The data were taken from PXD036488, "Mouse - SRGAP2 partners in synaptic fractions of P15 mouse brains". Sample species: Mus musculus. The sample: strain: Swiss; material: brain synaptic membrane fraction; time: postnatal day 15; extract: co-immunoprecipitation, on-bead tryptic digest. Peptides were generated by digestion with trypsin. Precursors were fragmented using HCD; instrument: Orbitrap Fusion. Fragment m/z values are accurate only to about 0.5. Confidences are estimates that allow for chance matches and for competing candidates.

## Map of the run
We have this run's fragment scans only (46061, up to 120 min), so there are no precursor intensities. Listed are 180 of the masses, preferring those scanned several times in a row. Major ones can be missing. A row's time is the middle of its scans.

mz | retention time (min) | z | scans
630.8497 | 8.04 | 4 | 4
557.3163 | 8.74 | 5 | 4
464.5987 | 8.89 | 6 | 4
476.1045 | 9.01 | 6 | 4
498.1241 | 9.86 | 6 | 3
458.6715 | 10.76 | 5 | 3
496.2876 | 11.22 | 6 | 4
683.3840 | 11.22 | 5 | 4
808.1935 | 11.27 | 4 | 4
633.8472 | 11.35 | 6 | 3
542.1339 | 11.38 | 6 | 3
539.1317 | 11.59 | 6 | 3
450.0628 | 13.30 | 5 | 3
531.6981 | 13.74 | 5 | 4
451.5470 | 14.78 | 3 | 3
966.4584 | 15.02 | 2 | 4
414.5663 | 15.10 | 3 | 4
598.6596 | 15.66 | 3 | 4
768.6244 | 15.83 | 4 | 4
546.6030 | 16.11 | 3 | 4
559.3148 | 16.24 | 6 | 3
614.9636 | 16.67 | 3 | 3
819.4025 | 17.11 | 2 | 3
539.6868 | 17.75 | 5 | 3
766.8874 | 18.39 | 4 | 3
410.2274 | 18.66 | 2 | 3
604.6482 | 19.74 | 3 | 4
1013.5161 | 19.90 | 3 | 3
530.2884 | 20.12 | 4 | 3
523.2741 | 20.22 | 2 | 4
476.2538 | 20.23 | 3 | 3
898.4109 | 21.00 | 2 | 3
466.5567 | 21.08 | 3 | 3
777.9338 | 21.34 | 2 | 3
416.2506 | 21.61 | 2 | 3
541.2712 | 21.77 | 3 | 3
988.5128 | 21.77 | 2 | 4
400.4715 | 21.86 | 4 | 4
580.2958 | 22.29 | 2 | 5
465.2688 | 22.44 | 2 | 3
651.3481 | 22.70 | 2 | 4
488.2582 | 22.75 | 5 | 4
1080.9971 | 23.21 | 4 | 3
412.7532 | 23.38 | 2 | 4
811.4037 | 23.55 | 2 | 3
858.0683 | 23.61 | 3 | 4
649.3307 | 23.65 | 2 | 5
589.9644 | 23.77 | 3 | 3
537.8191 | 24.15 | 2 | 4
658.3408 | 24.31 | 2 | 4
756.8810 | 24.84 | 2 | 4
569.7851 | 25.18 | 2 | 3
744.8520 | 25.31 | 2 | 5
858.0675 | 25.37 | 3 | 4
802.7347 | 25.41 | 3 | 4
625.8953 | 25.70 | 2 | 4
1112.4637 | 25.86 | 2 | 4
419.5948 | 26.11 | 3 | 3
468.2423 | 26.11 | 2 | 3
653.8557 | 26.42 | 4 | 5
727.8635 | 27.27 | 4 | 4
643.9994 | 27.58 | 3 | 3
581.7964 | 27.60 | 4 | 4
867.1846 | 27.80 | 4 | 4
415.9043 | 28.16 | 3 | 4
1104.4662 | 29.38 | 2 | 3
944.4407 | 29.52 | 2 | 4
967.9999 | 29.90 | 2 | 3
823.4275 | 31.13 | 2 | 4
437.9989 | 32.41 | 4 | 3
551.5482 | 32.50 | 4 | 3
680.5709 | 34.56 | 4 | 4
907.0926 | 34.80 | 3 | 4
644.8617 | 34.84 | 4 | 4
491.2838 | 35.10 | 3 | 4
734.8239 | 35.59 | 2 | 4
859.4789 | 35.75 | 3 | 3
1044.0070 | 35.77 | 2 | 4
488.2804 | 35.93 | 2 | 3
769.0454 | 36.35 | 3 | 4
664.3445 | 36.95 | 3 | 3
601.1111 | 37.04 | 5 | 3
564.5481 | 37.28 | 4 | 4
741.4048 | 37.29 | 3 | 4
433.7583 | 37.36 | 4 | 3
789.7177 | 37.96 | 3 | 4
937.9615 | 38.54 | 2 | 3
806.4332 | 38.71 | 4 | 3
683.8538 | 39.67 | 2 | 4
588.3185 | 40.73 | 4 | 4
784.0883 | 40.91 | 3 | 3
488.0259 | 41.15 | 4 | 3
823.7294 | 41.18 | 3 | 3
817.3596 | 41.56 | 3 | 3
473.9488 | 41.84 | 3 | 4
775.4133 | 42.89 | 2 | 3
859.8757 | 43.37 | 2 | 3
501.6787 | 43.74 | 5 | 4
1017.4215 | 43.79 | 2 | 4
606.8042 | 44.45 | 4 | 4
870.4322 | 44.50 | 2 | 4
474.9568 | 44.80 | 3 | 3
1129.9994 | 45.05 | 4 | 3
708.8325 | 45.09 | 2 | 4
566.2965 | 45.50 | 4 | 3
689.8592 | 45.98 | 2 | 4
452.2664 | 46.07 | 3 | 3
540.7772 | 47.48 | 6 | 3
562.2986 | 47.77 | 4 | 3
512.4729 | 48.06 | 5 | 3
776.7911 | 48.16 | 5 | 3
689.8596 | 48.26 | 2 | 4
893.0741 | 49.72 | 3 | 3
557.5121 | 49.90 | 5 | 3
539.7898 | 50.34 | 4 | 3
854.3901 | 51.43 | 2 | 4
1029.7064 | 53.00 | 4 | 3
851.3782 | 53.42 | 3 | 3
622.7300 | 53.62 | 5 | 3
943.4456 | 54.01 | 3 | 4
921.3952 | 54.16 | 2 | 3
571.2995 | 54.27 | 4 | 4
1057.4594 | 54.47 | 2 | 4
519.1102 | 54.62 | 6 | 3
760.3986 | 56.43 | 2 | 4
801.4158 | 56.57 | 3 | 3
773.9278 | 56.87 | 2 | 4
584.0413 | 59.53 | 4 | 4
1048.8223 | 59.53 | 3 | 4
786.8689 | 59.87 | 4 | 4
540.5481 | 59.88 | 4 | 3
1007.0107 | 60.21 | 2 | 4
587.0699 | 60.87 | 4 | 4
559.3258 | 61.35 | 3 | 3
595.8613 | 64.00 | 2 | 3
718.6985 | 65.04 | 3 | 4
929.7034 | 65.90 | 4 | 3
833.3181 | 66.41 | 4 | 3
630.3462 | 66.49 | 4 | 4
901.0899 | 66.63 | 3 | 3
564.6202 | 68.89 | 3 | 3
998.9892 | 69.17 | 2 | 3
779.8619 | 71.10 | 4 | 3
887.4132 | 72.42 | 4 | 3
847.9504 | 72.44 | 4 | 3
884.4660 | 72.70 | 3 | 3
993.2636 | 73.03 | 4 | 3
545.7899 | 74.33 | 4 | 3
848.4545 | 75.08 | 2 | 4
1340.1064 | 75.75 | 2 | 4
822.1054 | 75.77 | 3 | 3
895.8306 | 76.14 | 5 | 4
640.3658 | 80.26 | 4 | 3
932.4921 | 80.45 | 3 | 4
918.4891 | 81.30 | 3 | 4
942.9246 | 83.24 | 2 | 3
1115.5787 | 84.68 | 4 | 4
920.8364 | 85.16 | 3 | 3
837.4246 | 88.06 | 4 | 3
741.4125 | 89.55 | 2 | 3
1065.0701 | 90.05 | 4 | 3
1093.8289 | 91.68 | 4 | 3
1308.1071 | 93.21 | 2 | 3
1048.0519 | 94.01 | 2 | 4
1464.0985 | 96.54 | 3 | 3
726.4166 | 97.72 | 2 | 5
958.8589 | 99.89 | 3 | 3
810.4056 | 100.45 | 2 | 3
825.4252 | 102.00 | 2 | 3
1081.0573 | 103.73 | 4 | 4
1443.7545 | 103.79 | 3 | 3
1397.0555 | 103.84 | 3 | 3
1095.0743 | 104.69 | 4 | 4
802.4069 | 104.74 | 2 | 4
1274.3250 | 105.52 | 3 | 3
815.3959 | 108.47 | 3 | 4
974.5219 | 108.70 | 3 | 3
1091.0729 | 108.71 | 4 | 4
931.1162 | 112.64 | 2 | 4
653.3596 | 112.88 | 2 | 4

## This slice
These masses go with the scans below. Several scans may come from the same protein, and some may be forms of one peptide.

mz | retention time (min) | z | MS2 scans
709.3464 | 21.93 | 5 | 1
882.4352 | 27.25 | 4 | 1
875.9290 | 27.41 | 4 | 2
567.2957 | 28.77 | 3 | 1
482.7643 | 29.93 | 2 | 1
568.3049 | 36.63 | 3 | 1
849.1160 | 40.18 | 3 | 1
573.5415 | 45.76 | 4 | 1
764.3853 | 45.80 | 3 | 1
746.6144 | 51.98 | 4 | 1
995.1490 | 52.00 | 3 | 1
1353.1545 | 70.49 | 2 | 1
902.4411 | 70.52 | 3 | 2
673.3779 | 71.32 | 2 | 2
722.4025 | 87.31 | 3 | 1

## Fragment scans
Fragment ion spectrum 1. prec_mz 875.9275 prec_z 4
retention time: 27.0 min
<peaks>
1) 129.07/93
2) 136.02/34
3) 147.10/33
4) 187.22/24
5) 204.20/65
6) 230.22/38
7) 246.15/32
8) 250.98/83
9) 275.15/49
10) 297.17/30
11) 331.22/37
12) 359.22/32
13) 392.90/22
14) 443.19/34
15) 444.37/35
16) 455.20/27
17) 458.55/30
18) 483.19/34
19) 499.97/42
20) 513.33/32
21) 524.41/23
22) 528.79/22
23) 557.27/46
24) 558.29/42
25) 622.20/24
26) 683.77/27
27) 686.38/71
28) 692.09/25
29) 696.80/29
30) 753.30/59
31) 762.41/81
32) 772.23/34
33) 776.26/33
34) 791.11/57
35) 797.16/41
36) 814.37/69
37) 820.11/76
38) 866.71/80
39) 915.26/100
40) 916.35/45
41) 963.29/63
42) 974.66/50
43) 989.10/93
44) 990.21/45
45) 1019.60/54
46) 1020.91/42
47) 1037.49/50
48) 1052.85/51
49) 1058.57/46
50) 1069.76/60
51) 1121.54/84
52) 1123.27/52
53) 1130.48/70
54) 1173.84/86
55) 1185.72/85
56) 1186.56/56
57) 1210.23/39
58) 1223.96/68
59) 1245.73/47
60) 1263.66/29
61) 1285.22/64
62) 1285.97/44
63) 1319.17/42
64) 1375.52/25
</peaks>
Proposed peptide: AGPAWMVTRSEGHEEKPLPPAQSQTQEGGPAAGK via the M+1 peak [very weak, 35%]; alternatively AGPAWMVTRSEGHEEKPLPPAQ(+0.98)SQTQEGGPAAGK [very weak, 25%]; alternatively AGPAWMVTRSEGHEEKPLPPAQSQ(+0.98)TQEGGPAAGK [very weak, 15%]; alternatively AGPAWMVTRSEGHEEKPLPPAQSQTQ(+0.98)EGGPAAGK [very weak, 10%]
From: Microtubule-associated protein 6 (Map6, Q7TSJ2)
Explained peaks, assuming the first: 129.07 is b2 | 989.10 is b18²⁺ | 1185.72 is b22²⁺ | 1121.54 is b21²⁺ | 820.11 is b15²⁺ or b23³⁺ | 686.38 is y8 | 1130.48 is y12 | 814.37 is y9 or b8 | 204.20 is y2 | 753.30 is y22³⁺ | 1037.49 is b19²⁺ | 275.15 is y3 | 557.27 is y7 | 483.19 is b5 | 772.23 is y23³⁺ | 443.19 is y5 | 147.10 is y1 | 458.55 is y10²⁺ | 297.17 is b4 | 455.20 is a5 | 692.09 is b19³⁺ | 622.20 is b12²⁺ or b17³⁺ | 187.22 is y2-NH3

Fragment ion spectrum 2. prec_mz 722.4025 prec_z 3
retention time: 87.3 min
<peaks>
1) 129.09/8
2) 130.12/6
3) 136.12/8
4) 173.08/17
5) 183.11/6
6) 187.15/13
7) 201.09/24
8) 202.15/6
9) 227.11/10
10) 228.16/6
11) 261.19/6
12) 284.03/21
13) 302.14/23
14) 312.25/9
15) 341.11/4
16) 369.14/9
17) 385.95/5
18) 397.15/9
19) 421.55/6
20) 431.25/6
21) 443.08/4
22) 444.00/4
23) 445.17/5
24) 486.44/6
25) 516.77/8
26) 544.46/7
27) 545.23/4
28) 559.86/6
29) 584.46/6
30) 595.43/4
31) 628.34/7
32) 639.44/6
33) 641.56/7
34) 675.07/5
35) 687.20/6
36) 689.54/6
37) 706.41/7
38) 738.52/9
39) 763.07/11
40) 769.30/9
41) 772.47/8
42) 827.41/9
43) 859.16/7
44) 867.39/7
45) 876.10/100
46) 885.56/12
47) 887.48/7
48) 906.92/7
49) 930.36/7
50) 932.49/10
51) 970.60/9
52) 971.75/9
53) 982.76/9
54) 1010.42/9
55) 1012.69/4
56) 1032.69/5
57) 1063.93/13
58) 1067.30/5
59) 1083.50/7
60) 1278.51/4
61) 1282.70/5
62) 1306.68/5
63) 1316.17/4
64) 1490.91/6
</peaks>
Proposed peptide: AETLPEIEAQLAQRVAALNK [very strong, 99%]
From: Liprin-alpha-3 (Ppfia3, P60469)
Explained peaks: 876.10 is y16²⁺ | 201.09 is b2 | 302.14 is b3 | 284.03 is b3-H2O | 173.08 is a2 | 763.07 is y14²⁺ | 932.49 is y17²⁺ | 397.15 is b4-H2O | 827.41 is y15²⁺ | 970.60 is y9 | 1010.42 is b19²⁺ | 129.09 is y1-H2O | 1083.50 is y10 | 706.41 is y13²⁺ | 887.48 is b17-H2O²⁺ | 261.19 is y2 | 584.46 is y16³⁺ | 183.11 is b2-H2O | 1282.70 is y12 | 445.17 is y4

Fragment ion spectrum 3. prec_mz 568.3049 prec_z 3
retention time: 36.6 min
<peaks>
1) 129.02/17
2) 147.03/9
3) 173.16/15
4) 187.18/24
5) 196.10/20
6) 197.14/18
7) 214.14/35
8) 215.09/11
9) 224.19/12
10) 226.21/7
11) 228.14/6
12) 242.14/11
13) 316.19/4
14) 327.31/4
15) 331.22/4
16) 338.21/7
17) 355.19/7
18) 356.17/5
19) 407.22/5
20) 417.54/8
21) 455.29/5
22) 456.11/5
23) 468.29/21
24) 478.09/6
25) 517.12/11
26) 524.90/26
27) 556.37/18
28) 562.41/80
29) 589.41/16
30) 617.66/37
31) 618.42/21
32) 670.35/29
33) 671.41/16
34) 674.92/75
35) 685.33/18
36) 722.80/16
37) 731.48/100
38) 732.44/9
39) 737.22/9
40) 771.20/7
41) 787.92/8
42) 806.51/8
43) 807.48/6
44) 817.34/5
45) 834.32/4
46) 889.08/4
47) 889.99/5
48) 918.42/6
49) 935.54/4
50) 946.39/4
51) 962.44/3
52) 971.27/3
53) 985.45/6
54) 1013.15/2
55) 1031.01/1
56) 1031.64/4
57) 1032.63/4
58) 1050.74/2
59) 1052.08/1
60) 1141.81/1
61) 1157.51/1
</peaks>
Proposed peptide: QILNGELTGGAFRNGR [very strong, 99%]
From: Oxysterol-binding protein-related protein 6 (Osbpl6, Q8BXR9)
Explained peaks: 731.48 is y14²⁺ | 562.41 is p-H2O³⁺ | 674.92 is y13²⁺ | 617.66 is y12²⁺ | 214.14 is a2 or y2-H2O | 670.35 is b13-H2O²⁺ | 524.90 is y10²⁺ | 468.29 is y9²⁺ | 589.41 is y11²⁺ | 224.19 is b2-H2O | 242.14 is b2 | 417.54 is y8²⁺ | 787.92 is y15²⁺ | 338.21 is b3-NH3 | 355.19 is b3 | 918.42 is y9-NH3 | 834.32 is y8 | 935.54 is y9 | 327.31 is a3

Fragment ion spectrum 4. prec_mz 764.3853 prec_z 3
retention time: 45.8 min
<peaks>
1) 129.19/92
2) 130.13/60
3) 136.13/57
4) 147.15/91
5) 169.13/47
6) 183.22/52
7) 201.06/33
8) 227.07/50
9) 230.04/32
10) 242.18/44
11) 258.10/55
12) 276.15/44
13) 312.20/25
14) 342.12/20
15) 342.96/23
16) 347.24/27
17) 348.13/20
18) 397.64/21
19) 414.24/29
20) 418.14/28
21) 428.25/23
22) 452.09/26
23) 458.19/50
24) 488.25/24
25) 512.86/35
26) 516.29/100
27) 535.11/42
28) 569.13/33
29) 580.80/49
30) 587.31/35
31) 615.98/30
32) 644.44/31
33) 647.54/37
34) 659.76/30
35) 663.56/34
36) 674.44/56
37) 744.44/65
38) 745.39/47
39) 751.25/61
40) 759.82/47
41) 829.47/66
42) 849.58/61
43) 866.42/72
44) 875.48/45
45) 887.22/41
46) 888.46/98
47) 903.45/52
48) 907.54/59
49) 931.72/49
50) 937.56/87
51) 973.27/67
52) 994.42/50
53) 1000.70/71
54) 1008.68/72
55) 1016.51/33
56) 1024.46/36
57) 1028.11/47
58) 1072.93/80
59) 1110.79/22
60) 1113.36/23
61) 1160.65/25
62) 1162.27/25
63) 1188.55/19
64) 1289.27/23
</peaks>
Proposed peptide: FRPDQRFLEEGNLEAAAAEK [very strong, 99%]
From: Oxysterol-binding protein-related protein 6 (Osbpl6, Q8BXR9)
Explained peaks: 516.29 is b4 | 888.46 is y16²⁺ | 129.19 is y1-H2O | 147.15 is y1 | 937.56 is b16²⁺ | 1072.93 is y19²⁺ or b19²⁺ | 866.42 is b14²⁺ | 1008.68 is b18²⁺ | 973.27 is b17²⁺ | 994.42 is y18²⁺ | 276.15 is y2 | 535.11 is b13³⁺ | 663.56 is y18³⁺ | 644.44 is b5 | 659.76 is b10²⁺ | 418.14 is y4 | 347.24 is y3 | 488.25 is a4

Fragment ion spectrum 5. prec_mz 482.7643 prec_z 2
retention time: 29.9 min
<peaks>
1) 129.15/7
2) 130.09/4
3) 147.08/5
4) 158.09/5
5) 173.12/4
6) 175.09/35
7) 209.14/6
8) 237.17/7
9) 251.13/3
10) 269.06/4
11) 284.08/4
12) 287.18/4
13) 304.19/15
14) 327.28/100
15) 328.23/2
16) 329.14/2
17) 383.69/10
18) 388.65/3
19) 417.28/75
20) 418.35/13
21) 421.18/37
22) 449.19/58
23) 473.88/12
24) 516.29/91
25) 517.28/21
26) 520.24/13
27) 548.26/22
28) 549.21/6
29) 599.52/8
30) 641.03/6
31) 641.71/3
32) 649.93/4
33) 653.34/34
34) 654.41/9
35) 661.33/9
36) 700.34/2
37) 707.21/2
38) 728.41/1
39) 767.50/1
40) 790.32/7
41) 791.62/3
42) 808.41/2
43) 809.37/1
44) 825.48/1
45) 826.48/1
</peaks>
Proposed peptide: (-17.03)-QSIHVLER [very strong, 99%]
From: Oxysterol-binding protein-related protein 6 (Osbpl6, Q8BXR9)
Explained peaks: 327.28 is y5²⁺ | 516.29 is y4 | 417.28 is y3 | 449.19 is b4 | 175.09 is y1 | 653.34 is y5 | 548.26 is b5 | 517.28 is y4 13C | 304.19 is y2 | 520.24 is a5 | 418.35 is y3 13C | 473.88 is p-H2O²⁺ | 383.69 is y6²⁺ | 661.33 is b6 | 654.41 is y5 13C | 790.32 is b7 | 549.21 is b5 13C | 158.09 is y1-NH3 | 287.18 is y2-NH3 | 284.08 is a3

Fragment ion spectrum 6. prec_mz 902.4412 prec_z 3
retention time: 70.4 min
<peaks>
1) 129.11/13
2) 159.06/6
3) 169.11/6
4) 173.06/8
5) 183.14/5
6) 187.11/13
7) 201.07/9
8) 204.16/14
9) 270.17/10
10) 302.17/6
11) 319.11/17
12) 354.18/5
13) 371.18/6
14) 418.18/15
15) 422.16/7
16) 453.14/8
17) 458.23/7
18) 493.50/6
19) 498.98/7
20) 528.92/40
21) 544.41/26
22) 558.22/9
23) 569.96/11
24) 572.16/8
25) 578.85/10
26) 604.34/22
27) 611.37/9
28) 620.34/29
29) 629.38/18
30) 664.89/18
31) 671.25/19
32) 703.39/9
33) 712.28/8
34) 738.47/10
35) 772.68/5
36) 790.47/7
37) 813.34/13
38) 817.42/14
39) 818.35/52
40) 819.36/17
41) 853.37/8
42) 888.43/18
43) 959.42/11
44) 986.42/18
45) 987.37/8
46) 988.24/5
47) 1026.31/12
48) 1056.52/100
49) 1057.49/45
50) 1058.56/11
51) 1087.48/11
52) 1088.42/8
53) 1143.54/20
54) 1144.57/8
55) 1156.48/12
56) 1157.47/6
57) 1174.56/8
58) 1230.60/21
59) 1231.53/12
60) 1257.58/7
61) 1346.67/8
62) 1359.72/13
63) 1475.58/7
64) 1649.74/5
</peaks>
Proposed peptide: DASFHIFPATSTAESSPAANVSVVDGK [very strong, 99%]
From: Oxysterol-binding protein-related protein 6 (Osbpl6, Q8BXR9)
Explained peaks: 1056.52 is y11 | 818.35 is b7 | 1057.49 is y11 13C | 528.92 is y11²⁺ | 544.41 is b10²⁺ | 604.34 is y6 | 1230.60 is y13 | 1143.54 is y12 | 671.25 is b6 | 888.43 is y9 | 986.42 is b9 | 664.89 is b13-H2O²⁺ | 819.36 is b7 13C | 319.11 is y3 | 418.18 is y4 | 204.16 is y2 | 817.42 is y8 | 129.11 is y1-H2O | 1359.72 is y14 | 187.11 is b2 or y2-NH3 | 1231.53 is y13 13C | 1156.48 is b11-H2O | 959.42 is y10 | 1087.48 is b10 | 738.47 is b14²⁺ | 703.39 is y7 | 558.22 is b5 | 1088.42 is b10 13C | 1346.67 is b13 | 1174.56 is b11 | 987.37 is b9 13C | 572.16 is y12²⁺ | 458.23 is b8²⁺ | 1475.58 is b14 | 1257.58 is b12-H2O | 169.11 is b2-H2O | 1157.47 is b11-H2O 13C | 302.17 is y3-NH3 | 159.06 is a2 | 1649.74 is b16

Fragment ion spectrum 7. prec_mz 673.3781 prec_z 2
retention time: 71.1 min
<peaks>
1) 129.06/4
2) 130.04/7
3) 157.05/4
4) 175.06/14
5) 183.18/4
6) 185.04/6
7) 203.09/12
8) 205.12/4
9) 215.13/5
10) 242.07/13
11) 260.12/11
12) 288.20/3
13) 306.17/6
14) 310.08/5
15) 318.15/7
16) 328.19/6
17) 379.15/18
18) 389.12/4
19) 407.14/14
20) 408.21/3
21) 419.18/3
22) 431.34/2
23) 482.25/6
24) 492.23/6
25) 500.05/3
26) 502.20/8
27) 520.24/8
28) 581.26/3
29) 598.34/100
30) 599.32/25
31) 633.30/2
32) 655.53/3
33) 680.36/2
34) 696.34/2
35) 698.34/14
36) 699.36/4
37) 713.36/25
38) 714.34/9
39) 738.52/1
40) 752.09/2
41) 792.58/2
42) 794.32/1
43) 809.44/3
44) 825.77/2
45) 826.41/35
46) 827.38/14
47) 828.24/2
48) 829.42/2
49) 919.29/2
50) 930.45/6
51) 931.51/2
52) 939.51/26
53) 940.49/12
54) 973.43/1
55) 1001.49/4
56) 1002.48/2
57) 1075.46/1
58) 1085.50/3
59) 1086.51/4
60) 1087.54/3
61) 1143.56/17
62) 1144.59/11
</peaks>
Proposed peptide: TSPSPERALFLK [strong, 90%]
From: Tripartite motif-containing protein 14 (Trim14, Q8BVW3)
Explained peaks: 826.41 is b8 | 939.51 is b9 | 407.14 is y3 | 827.38 is b8 13C | 242.07 is y2-H2O | 940.49 is b9 13C | 260.12 is y2 | 502.20 is y4-H2O | 520.24 is y4 | 130.04 is y1-NH3 | 1086.51 is b10 | 389.12 is y3-H2O | 129.06 is y1-H2O | 408.21 is y3 13C | 581.26 is b6-H2O | 809.44 is b8-NH3 | 1087.54 is b10 13C

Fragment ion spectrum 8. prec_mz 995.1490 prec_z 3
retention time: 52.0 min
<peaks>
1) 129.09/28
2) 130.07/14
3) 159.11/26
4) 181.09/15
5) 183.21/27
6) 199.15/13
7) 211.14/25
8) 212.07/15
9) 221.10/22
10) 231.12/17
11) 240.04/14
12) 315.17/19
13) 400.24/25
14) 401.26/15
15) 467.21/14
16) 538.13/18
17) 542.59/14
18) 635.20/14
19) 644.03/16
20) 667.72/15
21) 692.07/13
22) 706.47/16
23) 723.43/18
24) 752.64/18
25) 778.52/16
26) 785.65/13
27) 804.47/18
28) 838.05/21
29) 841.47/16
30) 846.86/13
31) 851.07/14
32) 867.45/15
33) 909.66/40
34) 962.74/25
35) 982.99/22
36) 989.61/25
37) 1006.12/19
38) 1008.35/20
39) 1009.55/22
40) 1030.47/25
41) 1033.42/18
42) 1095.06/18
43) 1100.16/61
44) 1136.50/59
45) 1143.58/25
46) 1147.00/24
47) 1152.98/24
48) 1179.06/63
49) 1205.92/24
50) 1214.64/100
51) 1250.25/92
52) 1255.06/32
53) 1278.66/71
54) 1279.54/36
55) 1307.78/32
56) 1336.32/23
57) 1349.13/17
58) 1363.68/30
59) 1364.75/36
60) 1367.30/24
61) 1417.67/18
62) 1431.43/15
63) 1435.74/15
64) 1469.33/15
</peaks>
Proposed peptide: SGLGLGAASASTSGSGPADSVMRQDYRAWK [strong, 90%]
From: Microtubule-associated protein 6 (Map6, Q7TSJ2)
Explained peaks: 1214.64 is y23²⁺ | 1250.25 is y24²⁺ | 1278.66 is y25²⁺ | 1179.06 is y22²⁺ | 1100.16 is y20²⁺ | 909.66 is y27³⁺ | 1363.68 is y27²⁺ | 129.09 is y1-H2O | 159.11 is imm W | 400.24 is a5 | 962.74 is y17²⁺ | 1009.55 is b23²⁺ | 315.17 is b4 | 1006.12 is y18²⁺ | 723.43 is y5 | 706.47 is b18-H2O²⁺ or y5-NH3 | 240.04 is b3-H2O | 467.21 is b6-H2O

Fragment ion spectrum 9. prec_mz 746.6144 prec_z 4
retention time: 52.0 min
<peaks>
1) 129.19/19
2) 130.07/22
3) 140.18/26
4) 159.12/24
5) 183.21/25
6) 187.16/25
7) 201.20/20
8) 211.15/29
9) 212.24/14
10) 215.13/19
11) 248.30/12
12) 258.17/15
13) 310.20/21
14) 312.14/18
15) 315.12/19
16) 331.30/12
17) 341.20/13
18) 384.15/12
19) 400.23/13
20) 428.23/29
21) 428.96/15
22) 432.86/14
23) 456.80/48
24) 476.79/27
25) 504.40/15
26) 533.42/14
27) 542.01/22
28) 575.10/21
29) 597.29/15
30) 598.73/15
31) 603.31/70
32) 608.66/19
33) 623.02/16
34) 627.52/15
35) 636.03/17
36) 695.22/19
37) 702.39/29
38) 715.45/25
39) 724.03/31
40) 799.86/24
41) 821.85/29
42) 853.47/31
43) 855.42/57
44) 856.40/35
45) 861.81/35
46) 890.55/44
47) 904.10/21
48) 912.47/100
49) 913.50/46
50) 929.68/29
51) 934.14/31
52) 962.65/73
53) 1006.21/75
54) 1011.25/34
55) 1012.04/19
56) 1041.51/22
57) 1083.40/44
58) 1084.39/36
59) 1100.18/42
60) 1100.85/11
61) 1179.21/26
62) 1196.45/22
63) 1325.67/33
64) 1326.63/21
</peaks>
Same neutral mass as scan 8, at another charge and at about the same time. Shared peaks include scan 8's b4, y17²⁺, y18²⁺, y20²⁺ and y22²⁺.
Proposed peptide: SGLGLGAASASTSGSGPADSVMRQDYRAWK [strong, 90%]
From: Microtubule-associated protein 6 (Map6, Q7TSJ2)
Explained peaks: 1006.21 is y18²⁺ | 962.65 is y17²⁺ | 890.55 is y15²⁺ | 1100.18 is y20²⁺ | 934.14 is y16²⁺ | 428.23 is b5 | 1179.21 is y22²⁺ | 715.45 is b18²⁺ | 159.12 is imm W | 315.12 is b4 | 129.19 is y1-H2O | 258.17 is b3 | 627.52 is b8 or y9²⁺ | 400.23 is a5

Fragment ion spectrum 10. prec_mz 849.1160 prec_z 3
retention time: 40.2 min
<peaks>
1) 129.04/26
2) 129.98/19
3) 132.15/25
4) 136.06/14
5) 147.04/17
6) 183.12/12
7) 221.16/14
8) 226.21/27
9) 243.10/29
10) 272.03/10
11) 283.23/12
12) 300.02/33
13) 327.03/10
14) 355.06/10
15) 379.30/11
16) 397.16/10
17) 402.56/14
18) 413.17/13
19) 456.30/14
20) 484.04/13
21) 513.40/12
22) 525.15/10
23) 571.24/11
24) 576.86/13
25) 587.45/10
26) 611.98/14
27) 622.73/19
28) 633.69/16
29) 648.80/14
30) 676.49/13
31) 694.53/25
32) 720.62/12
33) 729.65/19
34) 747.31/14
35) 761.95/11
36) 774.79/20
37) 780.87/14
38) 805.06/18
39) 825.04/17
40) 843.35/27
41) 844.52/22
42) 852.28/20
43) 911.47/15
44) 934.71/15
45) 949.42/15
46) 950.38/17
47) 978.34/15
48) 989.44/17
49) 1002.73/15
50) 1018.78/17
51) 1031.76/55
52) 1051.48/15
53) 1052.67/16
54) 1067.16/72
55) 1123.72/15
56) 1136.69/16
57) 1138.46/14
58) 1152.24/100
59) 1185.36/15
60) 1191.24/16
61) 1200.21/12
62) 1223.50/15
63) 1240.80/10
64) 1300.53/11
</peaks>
Proposed peptide: NQGLAGPELVKDTGTDTTAPRYLK [strong, 90%]
From: Microtubule-associated protein 6 (Map6, Q7TSJ2)
Explained peaks: 1152.24 is y22²⁺ | 1067.16 is y20²⁺ | 1031.76 is y19²⁺ | 300.02 is b3 | 243.10 is b2 | 843.35 is p-H2O³⁺ | 129.04 is y1-H2O | 147.04 is y1 | 1191.24 is b23-H2O²⁺ | 949.42 is y8 | 1123.72 is y21²⁺ | 136.06 is imm Y | 611.98 is b12²⁺ or y11²⁺ | 747.31 is y6 | 676.49 is y5 | 413.17 is b4 | 484.04 is b5 | 1200.21 is b23²⁺ | 272.03 is a3

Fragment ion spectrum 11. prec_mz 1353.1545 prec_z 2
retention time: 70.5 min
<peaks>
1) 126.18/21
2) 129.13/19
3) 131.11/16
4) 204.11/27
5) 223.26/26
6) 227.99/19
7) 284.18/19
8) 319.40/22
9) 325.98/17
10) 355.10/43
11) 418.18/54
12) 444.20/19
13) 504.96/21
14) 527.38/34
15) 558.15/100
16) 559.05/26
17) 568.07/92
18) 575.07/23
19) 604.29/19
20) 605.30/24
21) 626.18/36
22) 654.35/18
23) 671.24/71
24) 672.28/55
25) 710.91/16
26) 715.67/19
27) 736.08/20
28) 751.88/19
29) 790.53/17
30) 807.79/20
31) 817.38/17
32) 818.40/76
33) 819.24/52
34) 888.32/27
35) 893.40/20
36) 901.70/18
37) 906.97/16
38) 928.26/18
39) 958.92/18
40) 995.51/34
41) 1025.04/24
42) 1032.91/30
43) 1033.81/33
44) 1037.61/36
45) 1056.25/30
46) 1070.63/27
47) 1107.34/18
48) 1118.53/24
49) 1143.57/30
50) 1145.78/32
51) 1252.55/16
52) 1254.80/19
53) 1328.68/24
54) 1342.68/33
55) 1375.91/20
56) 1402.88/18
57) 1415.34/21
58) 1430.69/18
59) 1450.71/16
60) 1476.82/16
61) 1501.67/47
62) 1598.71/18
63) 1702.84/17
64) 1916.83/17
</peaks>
Same neutral mass as scan 6, in a different charge state and at about the same time. Recurring here: that scan's b6, b7, y2, y4, y6, y8, y9 and y12.
Proposed peptide: DASFHIFPATSTAESSPAANVSVVDGK [strong, 90%]
From: Oxysterol-binding protein-related protein 6 (Osbpl6, Q8BXR9)
Explained peaks: 558.15 is b5 | 818.40 is b7 | 671.24 is b6 | 418.18 is y4 | 819.24 is b7 13C | 1143.57 is y12 | 888.32 is y9 | 204.11 is y2 | 559.05 is b5 13C | 604.29 is y6 | 129.13 is y1-H2O | 1430.69 is y15 | 817.38 is y8 | 1702.84 is y18-NH3

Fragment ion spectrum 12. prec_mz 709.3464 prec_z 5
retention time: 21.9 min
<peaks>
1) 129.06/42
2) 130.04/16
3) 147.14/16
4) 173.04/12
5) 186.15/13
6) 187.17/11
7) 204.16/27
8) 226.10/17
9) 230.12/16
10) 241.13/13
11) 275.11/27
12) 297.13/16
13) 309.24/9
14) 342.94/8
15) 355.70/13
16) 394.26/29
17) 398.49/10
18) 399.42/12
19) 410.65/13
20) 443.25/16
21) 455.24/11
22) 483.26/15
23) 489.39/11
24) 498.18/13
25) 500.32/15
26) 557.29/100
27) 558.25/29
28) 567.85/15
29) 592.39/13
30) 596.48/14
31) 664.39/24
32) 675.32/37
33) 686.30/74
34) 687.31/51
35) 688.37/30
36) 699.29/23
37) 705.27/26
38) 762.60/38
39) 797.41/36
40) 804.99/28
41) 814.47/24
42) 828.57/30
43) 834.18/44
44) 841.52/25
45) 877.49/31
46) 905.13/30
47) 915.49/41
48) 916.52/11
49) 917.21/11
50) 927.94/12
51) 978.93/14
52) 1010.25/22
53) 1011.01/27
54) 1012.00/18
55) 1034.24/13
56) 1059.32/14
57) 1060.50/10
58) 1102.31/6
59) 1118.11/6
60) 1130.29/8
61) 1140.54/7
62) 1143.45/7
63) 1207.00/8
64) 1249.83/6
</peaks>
Proposed peptide: AGPAWM(+15.99)VTRNEGHEEKPLPPAQSQTQEGGPAAGK [very strong, 98%]
From: Microtubule-associated protein 6 (Map6, Q7TSJ2)
Explained peaks: 557.29 is y7 | 686.30 is y8 | 834.18 is b23³⁺ | 129.06 is b2 | 915.49 is y10 | 762.60 is b21³⁺ or y16²⁺ | 797.41 is y9-NH3 | 558.25 is y7 13C | 275.11 is y3 | 204.16 is y2 | 841.52 is b15²⁺ | 664.39 is y20³⁺ | 814.47 is y9 | 226.10 is b3 | 297.13 is b4 | 443.25 is y5 | 147.14 is y1 | 483.26 is b5 | 500.32 is y6 | 1059.32 is b19²⁺ | 1034.24 is b29³⁺ | 186.15 is y2-H2O | 916.52 is y10 13C | 455.24 is a5 | 1207.00 is b22²⁺ | 1143.45 is b21²⁺

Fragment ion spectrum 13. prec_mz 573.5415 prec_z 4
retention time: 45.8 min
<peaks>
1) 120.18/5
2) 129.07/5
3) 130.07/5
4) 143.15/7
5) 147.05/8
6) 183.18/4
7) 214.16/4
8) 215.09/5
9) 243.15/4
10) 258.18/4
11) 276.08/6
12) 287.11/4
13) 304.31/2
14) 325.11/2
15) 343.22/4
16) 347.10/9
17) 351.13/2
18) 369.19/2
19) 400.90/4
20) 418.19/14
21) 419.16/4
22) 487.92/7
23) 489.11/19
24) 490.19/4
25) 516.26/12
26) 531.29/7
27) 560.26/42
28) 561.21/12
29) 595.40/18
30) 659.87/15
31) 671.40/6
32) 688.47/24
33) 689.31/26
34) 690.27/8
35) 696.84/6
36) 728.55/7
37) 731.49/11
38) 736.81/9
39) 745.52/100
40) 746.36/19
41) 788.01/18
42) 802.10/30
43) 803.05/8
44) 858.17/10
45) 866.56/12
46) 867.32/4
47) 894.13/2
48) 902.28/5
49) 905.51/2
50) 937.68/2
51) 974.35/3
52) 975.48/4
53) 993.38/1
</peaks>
Same neutral mass as scan 4, at another charge and at about the same time. Shared peaks include scan 4's b4, b10²⁺, b14²⁺, y1, y2, y3 and y4.
Proposed peptide: FRPDQRFLEEGNLEAAAAEK [very strong, 99%]
From: Oxysterol-binding protein-related protein 6 (Osbpl6, Q8BXR9)
Explained peaks: 745.52 is b12²⁺ | 560.26 is y6 | 802.10 is b13²⁺ | 689.31 is y7 | 688.47 is b11²⁺ | 489.11 is y5 | 595.40 is b9²⁺ | 659.87 is b10²⁺ | 418.19 is y4 | 866.56 is b14²⁺ | 516.26 is b4 | 561.21 is y6 13C | 736.81 is b12-NH3²⁺ or b12-H2O²⁺ | 347.10 is y3 | 690.27 is y7 13C | 147.05 is y1 | 276.08 is y2 | 129.07 is y1-H2O | 258.18 is y2-H2O | 490.19 is y5 13C | 287.11 is b2-NH3 | 419.16 is y4 13C

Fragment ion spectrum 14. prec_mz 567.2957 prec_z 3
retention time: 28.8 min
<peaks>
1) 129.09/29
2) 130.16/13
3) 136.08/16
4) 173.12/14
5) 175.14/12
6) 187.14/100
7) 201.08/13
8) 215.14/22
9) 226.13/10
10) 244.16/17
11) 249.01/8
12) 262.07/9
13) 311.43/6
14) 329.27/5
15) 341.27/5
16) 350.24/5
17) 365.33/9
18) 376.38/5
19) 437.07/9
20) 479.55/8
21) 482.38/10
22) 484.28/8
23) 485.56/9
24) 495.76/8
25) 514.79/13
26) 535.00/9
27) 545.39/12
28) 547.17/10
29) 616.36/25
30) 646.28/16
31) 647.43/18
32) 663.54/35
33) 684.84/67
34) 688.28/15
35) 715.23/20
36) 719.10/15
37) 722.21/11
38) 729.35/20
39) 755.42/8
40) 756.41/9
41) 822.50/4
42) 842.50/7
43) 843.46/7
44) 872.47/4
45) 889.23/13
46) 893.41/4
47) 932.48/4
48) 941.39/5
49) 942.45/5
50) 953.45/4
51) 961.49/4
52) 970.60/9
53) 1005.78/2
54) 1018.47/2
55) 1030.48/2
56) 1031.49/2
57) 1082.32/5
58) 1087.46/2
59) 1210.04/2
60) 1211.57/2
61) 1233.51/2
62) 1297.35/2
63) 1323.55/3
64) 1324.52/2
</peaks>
Proposed peptide: ISATGGEIEEEPAGVLK [strong, 90%]
From: Dysferlin (Dysf, Q9ESD7)
Explained peaks: 187.14 is b4²⁺ | 129.09 is y1-H2O | 616.36 is b7 | 715.23 is y14²⁺ | 729.35 is b8 | 173.12 is a2 | 201.08 is b2 | 365.33 is b8²⁺ | 842.50 is y8 | 341.27 is y3-H2O | 953.45 is y9-H2O | 1323.55 is b14-H2O | 1324.52 is b14-H2O 13C

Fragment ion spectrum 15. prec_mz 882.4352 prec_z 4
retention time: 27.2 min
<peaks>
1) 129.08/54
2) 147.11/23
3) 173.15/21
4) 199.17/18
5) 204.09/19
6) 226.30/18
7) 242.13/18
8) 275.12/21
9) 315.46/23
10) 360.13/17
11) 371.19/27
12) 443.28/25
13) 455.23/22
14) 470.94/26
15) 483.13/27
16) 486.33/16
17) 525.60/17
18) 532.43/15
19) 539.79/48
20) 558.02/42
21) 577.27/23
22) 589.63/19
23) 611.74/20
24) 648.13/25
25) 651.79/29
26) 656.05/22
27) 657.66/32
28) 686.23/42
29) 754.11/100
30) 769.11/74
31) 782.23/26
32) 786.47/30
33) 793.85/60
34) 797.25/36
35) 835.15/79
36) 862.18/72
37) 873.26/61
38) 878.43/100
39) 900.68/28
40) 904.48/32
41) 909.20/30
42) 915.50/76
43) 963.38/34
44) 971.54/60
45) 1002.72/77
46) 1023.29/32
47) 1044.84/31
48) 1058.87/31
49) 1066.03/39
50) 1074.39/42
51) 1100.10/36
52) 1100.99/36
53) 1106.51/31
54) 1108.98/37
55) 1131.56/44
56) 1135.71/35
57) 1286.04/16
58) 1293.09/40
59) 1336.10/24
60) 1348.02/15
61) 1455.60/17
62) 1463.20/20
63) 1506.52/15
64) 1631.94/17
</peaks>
Compared with scan 12, the neutral mass is about 15.98 Da lighter. Recurring here: scan 12's b3, b5, y1, y2, y3, y5, y8 and y10.
Proposed peptide: AGPAWMVTRNEGHEEKPLPPAQSQTQEGGPAAGK [strong, 90%]
From: Microtubule-associated protein 6 (Map6, Q7TSJ2)
Explained peaks: 1002.72 is b18²⁺ | 915.50 is y10 | 769.11 is b14²⁺ | 129.08 is b2 | 686.23 is y8 | 1108.98 is b32³⁺ | 483.13 is b5 | 443.28 is y5 | 147.11 is y1 | 455.23 is a5 | 275.12 is y3 | 204.09 is y2 | 226.30 is b3 | 1348.02 is b25-H2O²⁺ or y26-H2O²⁺

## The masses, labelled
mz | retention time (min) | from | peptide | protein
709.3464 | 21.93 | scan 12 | AGPAWM(+15.99)VTRNEGHEEKPLPPAQSQTQEGGPAAGK | Map6
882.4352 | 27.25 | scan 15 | AGPAWMVTRNEGHEEKPLPPAQSQTQEGGPAAGK | Map6
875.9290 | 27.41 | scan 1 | AGPAWMVTRSEGHEEKPLPPAQSQTQEGGPAAGK via the M+1 peak (modification uncertain) | Map6
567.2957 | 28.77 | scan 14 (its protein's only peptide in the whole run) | ISATGGEIEEEPAGVLK | Dysf (rests on one peptide)
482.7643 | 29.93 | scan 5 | (-17.03)-QSIHVLER | Osbpl6
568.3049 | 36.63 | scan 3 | QILNGELTGGAFRNGR | Osbpl6
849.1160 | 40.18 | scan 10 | NQGLAGPELVKDTGTDTTAPRYLK | Map6
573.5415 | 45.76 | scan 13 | FRPDQRFLEEGNLEAAAAEK | Osbpl6
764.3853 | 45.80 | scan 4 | FRPDQRFLEEGNLEAAAAEK | Osbpl6
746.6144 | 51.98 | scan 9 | SGLGLGAASASTSGSGPADSVMRQDYRAWK | Map6
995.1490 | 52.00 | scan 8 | SGLGLGAASASTSGSGPADSVMRQDYRAWK | Map6
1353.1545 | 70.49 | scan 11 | DASFHIFPATSTAESSPAANVSVVDGK | Osbpl6
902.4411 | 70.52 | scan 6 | DASFHIFPATSTAESSPAANVSVVDGK | Osbpl6
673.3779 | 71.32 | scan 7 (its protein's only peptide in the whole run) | TSPSPERALFLK | Trim14 (rests on one peptide)
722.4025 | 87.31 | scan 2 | AETLPEIEAQLAQRVAALNK | Ppfia3

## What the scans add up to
- Scans 1, 8, 9, 10, 12 and 15: 4 peptides of Microtubule-associated protein 6 (Map6, Q7TSJ2). These scans cover residues 98-127, 239-272, 285-318 and 762-785 of its 906 residues.
- Scans 3, 4, 5, 6, 11 and 13: 4 peptides of Oxysterol-binding protein-related protein 6 (Osbpl6, Q8BXR9). These scans cover residues 34-41, 193-219, 565-580 and 878-897 of its 959 residues.